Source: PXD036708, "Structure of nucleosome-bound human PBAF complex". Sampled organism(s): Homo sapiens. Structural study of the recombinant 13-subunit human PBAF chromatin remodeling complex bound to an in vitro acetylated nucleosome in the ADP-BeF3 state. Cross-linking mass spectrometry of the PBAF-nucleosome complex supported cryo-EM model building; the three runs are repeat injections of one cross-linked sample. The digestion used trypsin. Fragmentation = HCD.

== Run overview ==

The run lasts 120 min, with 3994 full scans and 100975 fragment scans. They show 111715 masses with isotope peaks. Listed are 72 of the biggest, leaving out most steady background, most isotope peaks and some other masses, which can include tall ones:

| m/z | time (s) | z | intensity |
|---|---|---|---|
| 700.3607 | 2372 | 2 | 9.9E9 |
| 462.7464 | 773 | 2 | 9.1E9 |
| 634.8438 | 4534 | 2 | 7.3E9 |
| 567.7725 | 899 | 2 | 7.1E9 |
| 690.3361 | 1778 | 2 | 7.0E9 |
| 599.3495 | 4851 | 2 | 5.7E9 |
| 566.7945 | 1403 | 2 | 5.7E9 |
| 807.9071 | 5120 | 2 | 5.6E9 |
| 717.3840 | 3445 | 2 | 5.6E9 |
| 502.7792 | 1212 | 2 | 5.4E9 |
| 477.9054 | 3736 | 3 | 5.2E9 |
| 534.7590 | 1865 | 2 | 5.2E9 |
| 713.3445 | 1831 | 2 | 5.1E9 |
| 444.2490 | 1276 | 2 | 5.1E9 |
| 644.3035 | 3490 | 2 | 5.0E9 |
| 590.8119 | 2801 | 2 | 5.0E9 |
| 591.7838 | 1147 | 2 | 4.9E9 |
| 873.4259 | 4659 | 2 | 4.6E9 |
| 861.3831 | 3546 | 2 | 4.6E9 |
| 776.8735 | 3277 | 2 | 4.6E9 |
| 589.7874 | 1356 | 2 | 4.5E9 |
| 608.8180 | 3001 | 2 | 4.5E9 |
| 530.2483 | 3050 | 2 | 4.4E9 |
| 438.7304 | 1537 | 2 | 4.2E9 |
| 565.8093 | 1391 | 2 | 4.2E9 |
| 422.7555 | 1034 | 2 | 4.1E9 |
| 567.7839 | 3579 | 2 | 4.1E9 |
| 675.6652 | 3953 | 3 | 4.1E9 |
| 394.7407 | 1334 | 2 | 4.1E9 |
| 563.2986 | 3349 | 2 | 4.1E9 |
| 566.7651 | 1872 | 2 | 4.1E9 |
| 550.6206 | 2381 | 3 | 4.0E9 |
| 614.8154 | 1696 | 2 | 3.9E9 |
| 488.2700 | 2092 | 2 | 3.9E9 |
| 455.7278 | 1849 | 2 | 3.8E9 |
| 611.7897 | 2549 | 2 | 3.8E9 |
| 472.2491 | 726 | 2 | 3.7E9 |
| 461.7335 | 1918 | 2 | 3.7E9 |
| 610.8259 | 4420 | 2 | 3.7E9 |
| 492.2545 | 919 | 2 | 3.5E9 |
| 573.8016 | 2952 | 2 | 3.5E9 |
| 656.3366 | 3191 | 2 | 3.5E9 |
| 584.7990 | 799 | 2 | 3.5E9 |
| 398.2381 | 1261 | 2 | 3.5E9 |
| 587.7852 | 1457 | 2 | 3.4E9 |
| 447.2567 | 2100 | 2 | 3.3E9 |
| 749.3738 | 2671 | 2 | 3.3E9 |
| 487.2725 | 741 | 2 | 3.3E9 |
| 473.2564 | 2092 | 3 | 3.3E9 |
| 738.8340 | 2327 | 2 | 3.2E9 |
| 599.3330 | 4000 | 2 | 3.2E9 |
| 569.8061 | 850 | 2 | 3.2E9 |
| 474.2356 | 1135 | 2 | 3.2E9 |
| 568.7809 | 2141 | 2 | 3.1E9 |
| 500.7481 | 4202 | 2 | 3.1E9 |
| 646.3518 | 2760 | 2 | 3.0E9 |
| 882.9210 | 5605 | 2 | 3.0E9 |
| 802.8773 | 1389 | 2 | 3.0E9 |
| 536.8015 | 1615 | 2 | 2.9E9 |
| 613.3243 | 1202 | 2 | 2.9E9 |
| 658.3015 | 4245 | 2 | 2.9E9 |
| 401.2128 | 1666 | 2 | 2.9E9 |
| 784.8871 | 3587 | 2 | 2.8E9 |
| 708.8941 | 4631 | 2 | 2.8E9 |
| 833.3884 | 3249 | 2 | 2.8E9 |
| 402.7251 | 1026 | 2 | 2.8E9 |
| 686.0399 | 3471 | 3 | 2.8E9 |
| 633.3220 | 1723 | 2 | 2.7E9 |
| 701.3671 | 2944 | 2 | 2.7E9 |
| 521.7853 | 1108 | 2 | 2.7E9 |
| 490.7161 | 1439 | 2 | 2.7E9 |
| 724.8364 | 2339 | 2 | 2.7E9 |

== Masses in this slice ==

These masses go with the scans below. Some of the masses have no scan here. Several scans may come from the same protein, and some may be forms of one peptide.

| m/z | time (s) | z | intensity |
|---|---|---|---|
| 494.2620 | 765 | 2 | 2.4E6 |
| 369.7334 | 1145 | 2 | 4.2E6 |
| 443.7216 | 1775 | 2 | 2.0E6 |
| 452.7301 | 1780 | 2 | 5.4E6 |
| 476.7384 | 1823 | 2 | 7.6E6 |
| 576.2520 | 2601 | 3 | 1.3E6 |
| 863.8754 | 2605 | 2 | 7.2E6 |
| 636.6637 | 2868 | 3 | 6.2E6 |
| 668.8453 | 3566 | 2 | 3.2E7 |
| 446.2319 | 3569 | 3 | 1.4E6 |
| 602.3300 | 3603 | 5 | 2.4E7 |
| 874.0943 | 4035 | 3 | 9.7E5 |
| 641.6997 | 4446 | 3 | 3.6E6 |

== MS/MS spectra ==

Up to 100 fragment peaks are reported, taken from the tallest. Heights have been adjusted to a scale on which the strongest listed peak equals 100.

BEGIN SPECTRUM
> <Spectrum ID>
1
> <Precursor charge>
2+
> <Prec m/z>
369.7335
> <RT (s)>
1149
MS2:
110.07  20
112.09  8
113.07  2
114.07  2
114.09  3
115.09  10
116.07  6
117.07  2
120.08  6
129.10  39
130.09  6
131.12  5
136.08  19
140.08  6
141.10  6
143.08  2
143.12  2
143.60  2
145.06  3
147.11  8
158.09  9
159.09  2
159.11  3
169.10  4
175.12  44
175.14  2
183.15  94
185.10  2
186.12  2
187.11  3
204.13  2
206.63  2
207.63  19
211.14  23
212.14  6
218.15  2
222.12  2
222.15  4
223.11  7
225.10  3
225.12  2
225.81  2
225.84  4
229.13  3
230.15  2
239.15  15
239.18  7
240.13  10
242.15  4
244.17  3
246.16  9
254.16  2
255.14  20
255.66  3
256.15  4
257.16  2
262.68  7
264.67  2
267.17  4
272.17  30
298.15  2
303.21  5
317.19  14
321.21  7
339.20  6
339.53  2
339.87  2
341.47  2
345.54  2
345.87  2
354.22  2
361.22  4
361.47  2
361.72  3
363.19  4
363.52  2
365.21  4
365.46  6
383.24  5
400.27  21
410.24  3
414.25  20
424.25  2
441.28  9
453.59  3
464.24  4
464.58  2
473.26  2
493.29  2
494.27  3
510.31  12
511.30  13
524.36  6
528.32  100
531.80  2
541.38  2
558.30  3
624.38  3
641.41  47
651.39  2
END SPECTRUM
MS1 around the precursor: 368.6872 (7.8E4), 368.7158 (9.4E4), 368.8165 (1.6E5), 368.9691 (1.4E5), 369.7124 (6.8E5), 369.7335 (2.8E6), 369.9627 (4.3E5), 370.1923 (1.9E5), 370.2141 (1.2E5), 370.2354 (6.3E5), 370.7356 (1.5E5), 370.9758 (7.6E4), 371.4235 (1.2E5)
Annotation:
- y1 +K, 147.11
- y2 +R, 303.21
- y5 +GPA, 528.32
- y5^2, 264.67
- y6 +L, 641.41
- y6^2, 321.21
- b2 +PL, 211.14
- y1-H2O, 129.10
- y1-NH3, 130.09
- y5-NH3, 511.30
- y5-NH3^2, 256.15
- y6-NH3, 624.38
- a2, 183.15
- precursor-NH3^2, 361.22
- int. LGPA, 339.20
- Imm-R-NH3, 112.09
Peptide: PLGPARK - tentative

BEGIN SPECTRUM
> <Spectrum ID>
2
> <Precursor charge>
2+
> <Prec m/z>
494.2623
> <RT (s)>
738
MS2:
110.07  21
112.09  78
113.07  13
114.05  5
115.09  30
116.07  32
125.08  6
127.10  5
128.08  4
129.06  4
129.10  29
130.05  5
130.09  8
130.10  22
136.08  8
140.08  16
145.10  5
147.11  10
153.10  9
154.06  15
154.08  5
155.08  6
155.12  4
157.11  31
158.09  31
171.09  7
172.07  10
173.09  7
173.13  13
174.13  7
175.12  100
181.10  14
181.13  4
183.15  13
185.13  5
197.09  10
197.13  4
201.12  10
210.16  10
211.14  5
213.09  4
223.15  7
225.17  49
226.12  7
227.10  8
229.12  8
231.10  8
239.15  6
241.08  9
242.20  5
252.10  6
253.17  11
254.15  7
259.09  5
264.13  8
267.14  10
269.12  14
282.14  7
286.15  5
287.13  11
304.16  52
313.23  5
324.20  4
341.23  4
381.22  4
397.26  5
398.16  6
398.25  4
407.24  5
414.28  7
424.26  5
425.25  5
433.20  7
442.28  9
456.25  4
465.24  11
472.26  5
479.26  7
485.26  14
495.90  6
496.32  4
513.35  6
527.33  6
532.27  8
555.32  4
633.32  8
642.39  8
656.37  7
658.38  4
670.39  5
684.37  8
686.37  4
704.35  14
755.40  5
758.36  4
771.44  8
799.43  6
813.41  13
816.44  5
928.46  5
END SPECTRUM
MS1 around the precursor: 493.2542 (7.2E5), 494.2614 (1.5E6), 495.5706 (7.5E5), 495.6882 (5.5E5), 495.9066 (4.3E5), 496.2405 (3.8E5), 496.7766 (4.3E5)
Annotation:
- y1 +R, 175.12
- y2 +E, 304.16
- y3 +E, 433.20
- y4 +V, 532.27
- b4, 456.25
- b5 +V, 555.32
- b6 +E, 684.37
- b7 +E, 813.41
- y1-H2O, 157.11
- y1-NH3, 158.09
- y2-H2O, 286.15
- y2-NH3, 287.13
- b2-NH3, 253.17
- a2, 242.20
- a5, 527.33
- a6, 656.37
- precursor-H2O^2, 485.26
- Imm-R-NH3, 112.09
Peptide: RLGEVEER - fair
Protein: Uncharacterized protein C4orf54 (C4orf54, D6RIA3), if the peptide is right

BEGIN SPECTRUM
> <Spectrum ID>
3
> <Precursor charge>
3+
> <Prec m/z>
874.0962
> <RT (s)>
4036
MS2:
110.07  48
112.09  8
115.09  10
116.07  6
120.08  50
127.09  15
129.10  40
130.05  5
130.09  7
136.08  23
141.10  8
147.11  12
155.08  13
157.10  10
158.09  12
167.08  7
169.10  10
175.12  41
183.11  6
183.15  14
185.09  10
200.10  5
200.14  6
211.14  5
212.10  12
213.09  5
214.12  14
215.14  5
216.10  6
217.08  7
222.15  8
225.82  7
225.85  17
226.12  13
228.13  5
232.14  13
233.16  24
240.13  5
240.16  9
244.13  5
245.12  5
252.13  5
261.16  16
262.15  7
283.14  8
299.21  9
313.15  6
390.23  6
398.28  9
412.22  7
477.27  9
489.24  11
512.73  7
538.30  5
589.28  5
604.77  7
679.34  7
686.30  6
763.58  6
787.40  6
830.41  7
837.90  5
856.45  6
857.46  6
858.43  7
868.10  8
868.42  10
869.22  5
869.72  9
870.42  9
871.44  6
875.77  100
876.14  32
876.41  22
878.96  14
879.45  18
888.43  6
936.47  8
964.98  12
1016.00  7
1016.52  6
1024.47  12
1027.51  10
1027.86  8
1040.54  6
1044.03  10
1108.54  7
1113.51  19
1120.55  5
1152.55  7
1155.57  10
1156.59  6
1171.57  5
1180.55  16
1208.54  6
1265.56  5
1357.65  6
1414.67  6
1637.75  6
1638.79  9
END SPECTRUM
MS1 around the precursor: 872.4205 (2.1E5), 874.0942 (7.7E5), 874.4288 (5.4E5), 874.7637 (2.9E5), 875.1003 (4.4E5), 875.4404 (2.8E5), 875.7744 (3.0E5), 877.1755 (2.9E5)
Annotation:
- y1 +R, 175.12
- y2 +G, 232.14
- y4 +QE, 489.24
- y4^2, 245.12
- y11, 1155.57
- y16^2, 878.96
- y17^2 +N[Deamidated], 936.47
- y18^2 +G, 964.98
- y20^2 +GT, 1044.03
- y21^2 +E, 1108.54
- b2 +FL, 261.16
- y1-NH3, 158.09
- y23-H2O^2, 1171.57
- a2, 233.16
- precursor-H2O^3, 868.10
- precursor-NH3^3, 868.42
- int. GTG, 216.10
- int. GVA, 228.13
- int. PQG, 283.14
- Imm-R-NH3, 112.09
- Imm-F, 120.08
- y16^2 isotope, 879.45
Peptide: FLGSEGTGN[Deamidated]GQFLRPQGVAVDQEGR - good
Protein: E3 ubiquitin-protein ligase TRIM71 (TRIM71, Q2Q1W2)

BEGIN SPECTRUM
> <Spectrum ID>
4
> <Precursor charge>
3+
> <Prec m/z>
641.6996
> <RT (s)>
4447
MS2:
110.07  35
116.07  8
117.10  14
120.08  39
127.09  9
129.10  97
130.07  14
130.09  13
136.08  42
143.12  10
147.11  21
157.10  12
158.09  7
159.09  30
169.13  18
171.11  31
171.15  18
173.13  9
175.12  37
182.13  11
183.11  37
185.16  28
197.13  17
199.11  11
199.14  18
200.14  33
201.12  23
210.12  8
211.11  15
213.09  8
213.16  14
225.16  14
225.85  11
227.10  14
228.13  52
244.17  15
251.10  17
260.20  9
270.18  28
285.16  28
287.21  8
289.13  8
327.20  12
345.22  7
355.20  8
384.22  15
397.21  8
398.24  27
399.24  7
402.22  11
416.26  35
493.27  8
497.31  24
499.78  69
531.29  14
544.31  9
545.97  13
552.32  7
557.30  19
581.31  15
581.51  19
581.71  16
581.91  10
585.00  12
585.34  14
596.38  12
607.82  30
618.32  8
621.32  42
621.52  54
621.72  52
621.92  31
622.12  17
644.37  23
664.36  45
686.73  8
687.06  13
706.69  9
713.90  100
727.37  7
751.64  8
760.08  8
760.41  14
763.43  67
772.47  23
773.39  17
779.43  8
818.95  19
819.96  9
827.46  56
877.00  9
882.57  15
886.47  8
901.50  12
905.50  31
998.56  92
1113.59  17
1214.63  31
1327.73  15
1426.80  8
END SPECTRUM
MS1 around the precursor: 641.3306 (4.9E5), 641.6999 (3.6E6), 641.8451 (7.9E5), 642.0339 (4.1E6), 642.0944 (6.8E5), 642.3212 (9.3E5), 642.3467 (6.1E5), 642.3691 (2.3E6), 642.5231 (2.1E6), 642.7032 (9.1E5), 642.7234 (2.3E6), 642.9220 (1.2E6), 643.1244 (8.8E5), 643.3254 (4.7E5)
Annotation:
- y1 +R, 175.12
- y3 +QI, 416.26
- y4 +D, 531.29
- y5 +L, 644.37
- y6 +K, 772.47
- y7 +E, 901.50
- y8 +P, 998.56
- y8^2, 499.78
- y9 +D, 1113.59
- y9^2, 557.30
- y10 +T, 1214.63
- y10^2, 607.82
- y11 +I, 1327.73
- y11^2, 664.36
- y12 +V, 1426.80
- y12^2, 713.90
- y13^2 +V, 763.43
- y14^2 +Q, 827.46
- y15^2 +V, 877.00
- y15^3, 585.00
- y16^2 +G, 905.50
- b2 +LG, 171.11
- b3 +V, 270.18
- b4 +Q, 398.24
- b5 +V, 497.31
- b6 +V, 596.38
- y1-NH3, 158.09
- y3-NH3, 399.24
- y14-NH3^2, 818.95
- a2, 143.12
- int. GV-CO, 129.10
- int. GV, 157.10
- int. VV-CO, 171.15
- int. VI-CO, 185.16
- int. PE-CO, 199.11
- int. VV, 199.14
- int. VQ-CO, 200.14
- int. DP, 213.09
- int. VI, 213.16
- int. PE, 227.10
- int. VQ, 228.13
- int. GVQ, 285.16
- int. VQV, 327.20
- int. PEK, 355.20
- int. GVQV, 384.22
- y15^3 isotope, 585.34
Peptide: LGVQVVITDPEKLDQIR - firm
Protein: T-complex protein 1 subunit alpha (TCP1, P17987)

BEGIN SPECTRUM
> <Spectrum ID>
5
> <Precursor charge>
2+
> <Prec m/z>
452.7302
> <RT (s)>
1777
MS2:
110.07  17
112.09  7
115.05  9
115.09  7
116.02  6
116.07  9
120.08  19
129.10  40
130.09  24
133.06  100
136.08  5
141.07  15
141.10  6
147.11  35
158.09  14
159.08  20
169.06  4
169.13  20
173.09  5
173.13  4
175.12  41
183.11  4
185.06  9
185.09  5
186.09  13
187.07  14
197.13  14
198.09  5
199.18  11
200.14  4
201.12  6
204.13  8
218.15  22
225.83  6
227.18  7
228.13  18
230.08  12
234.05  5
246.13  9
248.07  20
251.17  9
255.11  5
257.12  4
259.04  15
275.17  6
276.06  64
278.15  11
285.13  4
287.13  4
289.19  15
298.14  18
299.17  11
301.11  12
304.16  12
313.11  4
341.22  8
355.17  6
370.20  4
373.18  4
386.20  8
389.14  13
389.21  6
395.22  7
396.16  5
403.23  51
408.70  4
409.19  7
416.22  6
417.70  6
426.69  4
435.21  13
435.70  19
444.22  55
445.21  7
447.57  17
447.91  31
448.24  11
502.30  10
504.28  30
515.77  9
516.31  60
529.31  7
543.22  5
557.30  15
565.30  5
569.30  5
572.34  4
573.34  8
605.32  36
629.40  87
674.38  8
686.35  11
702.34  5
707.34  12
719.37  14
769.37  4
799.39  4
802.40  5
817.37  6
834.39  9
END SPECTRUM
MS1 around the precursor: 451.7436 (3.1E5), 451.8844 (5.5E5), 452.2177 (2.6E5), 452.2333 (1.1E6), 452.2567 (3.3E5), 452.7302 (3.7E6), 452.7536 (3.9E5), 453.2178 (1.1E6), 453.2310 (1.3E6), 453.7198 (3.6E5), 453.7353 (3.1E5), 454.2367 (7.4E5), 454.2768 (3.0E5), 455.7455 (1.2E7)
Annotation:
- y1 +K, 147.11
- y2 +A, 218.15
- y3 +A, 289.19
- y4 +N, 403.23
- y5 +I, 516.31
- y6 +L, 629.40
- y7^2 +C[Carbamidomethyl], 395.22
- b2 +DC[Carbamidomethyl], 276.06
- b3 +L, 389.14
- y1-H2O, 129.10
- y1-NH3, 130.09
- y2-H2O, 200.14
- y2-NH3, 201.12
- y4-NH3, 386.20
- a2, 248.07
- precursor-NH3^2, 444.22
- int. LIN, 341.22
Peptide: DC[Carbamidomethyl]LINAAK - firm
Protein: T-complex protein 1 subunit alpha (TCP1, P17987)

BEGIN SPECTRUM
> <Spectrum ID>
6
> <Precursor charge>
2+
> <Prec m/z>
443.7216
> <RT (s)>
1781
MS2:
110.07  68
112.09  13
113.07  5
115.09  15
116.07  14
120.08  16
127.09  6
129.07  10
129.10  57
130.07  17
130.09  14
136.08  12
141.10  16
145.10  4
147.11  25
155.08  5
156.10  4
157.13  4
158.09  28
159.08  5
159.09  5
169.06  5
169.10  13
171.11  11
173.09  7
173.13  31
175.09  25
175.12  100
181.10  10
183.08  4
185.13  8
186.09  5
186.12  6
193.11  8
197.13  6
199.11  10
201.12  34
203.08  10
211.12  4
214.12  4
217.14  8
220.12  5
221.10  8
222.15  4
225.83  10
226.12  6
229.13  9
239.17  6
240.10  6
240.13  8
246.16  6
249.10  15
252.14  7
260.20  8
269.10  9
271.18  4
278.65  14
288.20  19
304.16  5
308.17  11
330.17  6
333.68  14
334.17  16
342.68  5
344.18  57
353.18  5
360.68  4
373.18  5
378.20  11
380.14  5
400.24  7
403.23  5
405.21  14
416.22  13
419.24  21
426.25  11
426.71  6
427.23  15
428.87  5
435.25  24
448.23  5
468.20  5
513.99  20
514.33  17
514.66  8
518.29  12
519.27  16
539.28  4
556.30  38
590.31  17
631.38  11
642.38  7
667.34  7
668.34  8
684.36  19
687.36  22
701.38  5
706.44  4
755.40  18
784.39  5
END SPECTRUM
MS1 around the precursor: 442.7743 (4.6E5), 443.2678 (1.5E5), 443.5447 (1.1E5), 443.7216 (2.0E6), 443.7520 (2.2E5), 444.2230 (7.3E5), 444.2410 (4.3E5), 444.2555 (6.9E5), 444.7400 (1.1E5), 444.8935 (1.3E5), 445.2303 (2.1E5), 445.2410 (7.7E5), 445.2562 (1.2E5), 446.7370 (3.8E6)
Annotation:
- y1 +R, 175.12
- y2 +I, 288.20
- y3 +M, 419.24
- y4 +H, 556.30
- y4^2, 278.65
- y5 +Q, 684.36
- y5^2, 342.68
- y6 +A, 755.40
- y6^2, 378.20
- b2 +MA, 203.08
- b4 +QH, 468.20
- y1-NH3, 158.09
- y2-NH3, 271.18
- y4-NH3, 539.28
- y5-NH3, 667.34
- y5-NH3^2, 334.17
- a2, 175.09
- Imm-H, 110.07
- Imm-R-NH3, 112.09
Peptide: MAQHMIR - firm
Protein: Large proline-rich protein BAG6 (BAG6, P46379)

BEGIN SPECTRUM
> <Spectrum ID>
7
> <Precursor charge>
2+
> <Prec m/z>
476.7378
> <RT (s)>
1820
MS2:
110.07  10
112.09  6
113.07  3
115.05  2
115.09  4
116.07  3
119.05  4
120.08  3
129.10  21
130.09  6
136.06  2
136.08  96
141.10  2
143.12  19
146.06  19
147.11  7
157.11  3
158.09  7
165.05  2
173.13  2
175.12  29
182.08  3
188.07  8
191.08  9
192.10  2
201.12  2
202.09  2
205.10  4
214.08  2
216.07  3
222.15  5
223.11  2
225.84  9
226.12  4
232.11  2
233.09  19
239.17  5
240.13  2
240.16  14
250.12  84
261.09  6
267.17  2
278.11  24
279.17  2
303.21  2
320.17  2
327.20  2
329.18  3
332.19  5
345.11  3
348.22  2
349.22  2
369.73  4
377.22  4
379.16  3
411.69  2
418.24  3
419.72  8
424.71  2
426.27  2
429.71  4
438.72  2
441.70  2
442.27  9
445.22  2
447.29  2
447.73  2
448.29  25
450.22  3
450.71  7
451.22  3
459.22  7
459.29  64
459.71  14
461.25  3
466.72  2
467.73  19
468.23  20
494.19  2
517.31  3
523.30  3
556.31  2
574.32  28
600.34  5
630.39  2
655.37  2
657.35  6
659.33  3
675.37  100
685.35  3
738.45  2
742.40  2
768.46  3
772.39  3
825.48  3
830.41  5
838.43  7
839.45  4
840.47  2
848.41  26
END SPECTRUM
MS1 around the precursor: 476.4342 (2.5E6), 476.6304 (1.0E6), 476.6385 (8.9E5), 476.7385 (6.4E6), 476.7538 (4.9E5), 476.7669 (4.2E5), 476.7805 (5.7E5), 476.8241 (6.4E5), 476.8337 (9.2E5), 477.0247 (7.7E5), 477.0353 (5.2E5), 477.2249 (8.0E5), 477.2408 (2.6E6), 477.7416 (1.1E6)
Annotation: no assignments
Peptide: none found

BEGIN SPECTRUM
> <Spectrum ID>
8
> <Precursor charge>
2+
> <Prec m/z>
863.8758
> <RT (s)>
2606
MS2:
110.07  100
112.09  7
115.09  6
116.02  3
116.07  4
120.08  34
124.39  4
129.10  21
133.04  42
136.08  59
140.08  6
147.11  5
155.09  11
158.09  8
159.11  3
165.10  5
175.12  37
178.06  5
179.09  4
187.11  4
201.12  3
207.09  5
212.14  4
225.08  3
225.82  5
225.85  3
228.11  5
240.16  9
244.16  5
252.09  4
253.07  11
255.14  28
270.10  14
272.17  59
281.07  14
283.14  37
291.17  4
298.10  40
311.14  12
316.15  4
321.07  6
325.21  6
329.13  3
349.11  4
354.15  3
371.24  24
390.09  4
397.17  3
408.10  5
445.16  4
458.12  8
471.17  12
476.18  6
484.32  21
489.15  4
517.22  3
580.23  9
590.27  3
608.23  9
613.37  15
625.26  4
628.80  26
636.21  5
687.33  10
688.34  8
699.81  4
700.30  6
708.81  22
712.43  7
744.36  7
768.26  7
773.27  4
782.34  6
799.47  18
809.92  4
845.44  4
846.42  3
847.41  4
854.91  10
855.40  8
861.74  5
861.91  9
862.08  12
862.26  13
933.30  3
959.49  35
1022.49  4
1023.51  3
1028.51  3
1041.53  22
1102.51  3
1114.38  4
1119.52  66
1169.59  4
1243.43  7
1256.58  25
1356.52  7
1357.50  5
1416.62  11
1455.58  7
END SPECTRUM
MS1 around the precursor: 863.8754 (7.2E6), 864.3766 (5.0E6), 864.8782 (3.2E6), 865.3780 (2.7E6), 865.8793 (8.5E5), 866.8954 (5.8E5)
Annotation:
- y1 +R, 175.12
- y2 +P, 272.17
- y3 +V, 371.24
- y4 +I, 484.32
- y5 +E, 613.37
- y6 +V, 712.43
- y7 +S, 799.47
- y8 +C[Carbamidomethyl], 959.49
- y9 +C[Carbamidomethyl], 1119.52
- y10 +H, 1256.58
- y10^2, 628.80
- y11 +C[Carbamidomethyl], 1416.62
- y11^2, 708.81
- y12^2 +F, 782.34
- b2 +YF, 311.14
- b3 +C[Carbamidomethyl], 471.17
- b4 +H, 608.23
- b5 +C[Carbamidomethyl], 768.26
- b8 +C[Carbamidomethyl]SV, 1114.38
- b9 +E, 1243.43
- b10 +I, 1356.52
- b11 +V, 1455.58
- y1-NH3, 158.09
- y2-NH3, 255.14
- y9-NH3, 1102.51
- y11-H2O^2, 699.81
- y11-NH3^2, 700.30
- a2, 283.14
- a4, 580.23
- int. SV-CO, 159.11
- int. SV, 187.11
- int. C[Carbamidomethyl]H-CO, 270.10
- int. C[Carbamidomethyl]H, 298.10
- int. SVE, 316.15
- int. C[Carbamidomethyl]C[Carbamidomethyl], 321.07
- int. C[Carbamidomethyl]C[Carbamidomethyl]S-H2O, 390.09
- int. C[Carbamidomethyl]C[Carbamidomethyl]S, 408.10
- int. FC[Carbamidomethyl]H, 445.16
- int. C[Carbamidomethyl]HC[Carbamidomethyl], 458.12
- int. C[Carbamidomethyl]SVE, 476.18
- Imm-H, 110.07
- Imm-R-NH3, 112.09
- Imm-F, 120.08
- Imm-C(cam), 133.04
- Imm-Y, 136.08
Peptide: YFC[Carbamidomethyl]HC[Carbamidomethyl]C[Carbamidomethyl]SVEIVPR - firm
Protein: E3 ubiquitin-protein ligase RNF126 (RNF126, Q9BV68)

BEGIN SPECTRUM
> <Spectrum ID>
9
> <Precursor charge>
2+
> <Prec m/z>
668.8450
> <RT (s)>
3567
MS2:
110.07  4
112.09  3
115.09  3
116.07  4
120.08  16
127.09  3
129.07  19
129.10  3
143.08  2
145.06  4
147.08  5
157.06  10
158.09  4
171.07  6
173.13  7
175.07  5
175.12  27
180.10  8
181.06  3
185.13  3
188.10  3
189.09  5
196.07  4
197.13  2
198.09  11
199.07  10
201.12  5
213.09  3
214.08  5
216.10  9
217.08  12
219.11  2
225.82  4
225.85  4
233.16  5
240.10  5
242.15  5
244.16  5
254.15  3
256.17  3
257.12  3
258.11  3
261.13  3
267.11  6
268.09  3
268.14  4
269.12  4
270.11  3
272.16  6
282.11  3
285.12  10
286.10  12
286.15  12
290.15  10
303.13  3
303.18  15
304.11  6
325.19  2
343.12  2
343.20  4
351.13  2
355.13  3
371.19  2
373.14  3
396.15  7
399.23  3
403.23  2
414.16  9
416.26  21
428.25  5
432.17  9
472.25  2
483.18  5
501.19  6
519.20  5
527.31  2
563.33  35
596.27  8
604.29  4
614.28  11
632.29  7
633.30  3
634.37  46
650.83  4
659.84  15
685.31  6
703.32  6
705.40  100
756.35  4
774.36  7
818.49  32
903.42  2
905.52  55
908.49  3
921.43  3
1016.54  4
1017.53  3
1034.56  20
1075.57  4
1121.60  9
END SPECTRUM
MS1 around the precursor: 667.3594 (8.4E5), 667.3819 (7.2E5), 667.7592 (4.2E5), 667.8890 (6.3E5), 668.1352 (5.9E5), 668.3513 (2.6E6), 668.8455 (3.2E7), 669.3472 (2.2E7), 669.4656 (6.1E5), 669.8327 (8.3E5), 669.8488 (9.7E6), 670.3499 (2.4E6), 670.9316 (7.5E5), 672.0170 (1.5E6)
Annotation:
- y1 +R, 175.12
- y2 +Q, 303.18
- y3 +I, 416.26
- y4 +F, 563.33
- y5 +A, 634.37
- y6 +A, 705.40
- y7 +I, 818.49
- y8 +S, 905.52
- y9 +E, 1034.56
- y10 +S, 1121.60
- b2 +AG, 129.07
- b3 +S, 216.10
- b4 +S, 303.13
- b5 +E, 432.17
- b6 +S, 519.20
- b7 +I, 632.29
- b8 +A, 703.32
- b9 +A, 774.36
- b10 +F, 921.43
- y1-NH3, 158.09
- y2-NH3, 286.15
- y3-NH3, 399.23
- y9-H2O, 1016.54
- y9-NH3, 1017.53
- b3-H2O, 198.09
- b4-H2O, 285.12
- b5-H2O, 414.16
- b6-H2O, 501.19
- b7-H2O, 614.28
- b8-H2O, 685.31
- b9-H2O, 756.35
- b10-H2O, 903.42
- a3, 188.10
- a7, 604.29
- precursor-H2O^2, 659.84
- int. AA-CO, 115.09
- int. AA, 143.08
- int. GS, 145.06
- int. SS-CO, 147.08
- int. SS-H2O, 157.06
- int. SI-CO, 173.13
- int. SS, 175.07
- int. IA, 185.13
- int. SE-CO, 189.09
- int. SE-H2O, 199.07
- int. SI, 201.12
- int. SE, 217.08
- int. AF, 219.11
- int. IQ, 242.15
- int. SIA-H2O, 254.15
- int. IAA, 256.17
- int. SIA, 272.16
- int. SSE-H2O, 286.10
- int. AAF, 290.15
- int. SSE, 304.11
- int. SIAA, 343.20
- int. IAAF, 403.23
- Imm-R-NH3, 112.09
- Imm-F, 120.08
Peptide: AGSSESIAAFIQR - firm
Protein: Large proline-rich protein BAG6 (BAG6, P46379)

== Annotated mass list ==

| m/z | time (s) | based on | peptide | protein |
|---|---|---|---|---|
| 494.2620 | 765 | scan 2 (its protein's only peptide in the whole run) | RLGEVEER (uncertain) | C4orf54, if the peptide is right (rests on one peptide) |
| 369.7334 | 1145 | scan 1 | PLGPARK (uncertain) | - |
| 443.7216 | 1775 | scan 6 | MAQHMIR | BAG6 |
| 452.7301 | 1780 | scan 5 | DC[Carbamidomethyl]LINAAK | TCP1 |
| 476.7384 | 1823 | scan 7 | unknown | - |
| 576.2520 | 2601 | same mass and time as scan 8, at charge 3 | YFC[Carbamidomethyl]HC[Carbamidomethyl]C[Carbamidomethyl]SVEIVPR | RNF126 |
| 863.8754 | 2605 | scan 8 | YFC[Carbamidomethyl]HC[Carbamidomethyl]C[Carbamidomethyl]SVEIVPR | RNF126 |
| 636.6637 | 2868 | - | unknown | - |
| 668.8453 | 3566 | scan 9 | AGSSESIAAFIQR | BAG6 |
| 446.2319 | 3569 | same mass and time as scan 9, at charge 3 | AGSSESIAAFIQR | BAG6 |
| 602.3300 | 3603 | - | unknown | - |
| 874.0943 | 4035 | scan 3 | FLGSEGTGN[Deamidated]GQFLRPQGVAVDQEGR | TRIM71 |
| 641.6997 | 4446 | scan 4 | LGVQVVITDPEKLDQIR | TCP1 |

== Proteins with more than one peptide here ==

- Scans 4 and 5: 2 peptides of T-complex protein 1 subunit alpha (TCP1, P17987). These scans cover residues 146-153 and 248-264 of its 556 residues.
- Scans 6 and 9: 2 peptides of Large proline-rich protein BAG6 (BAG6, P46379). These scans cover residues 168-174 and 720-732 of its 1132 residues.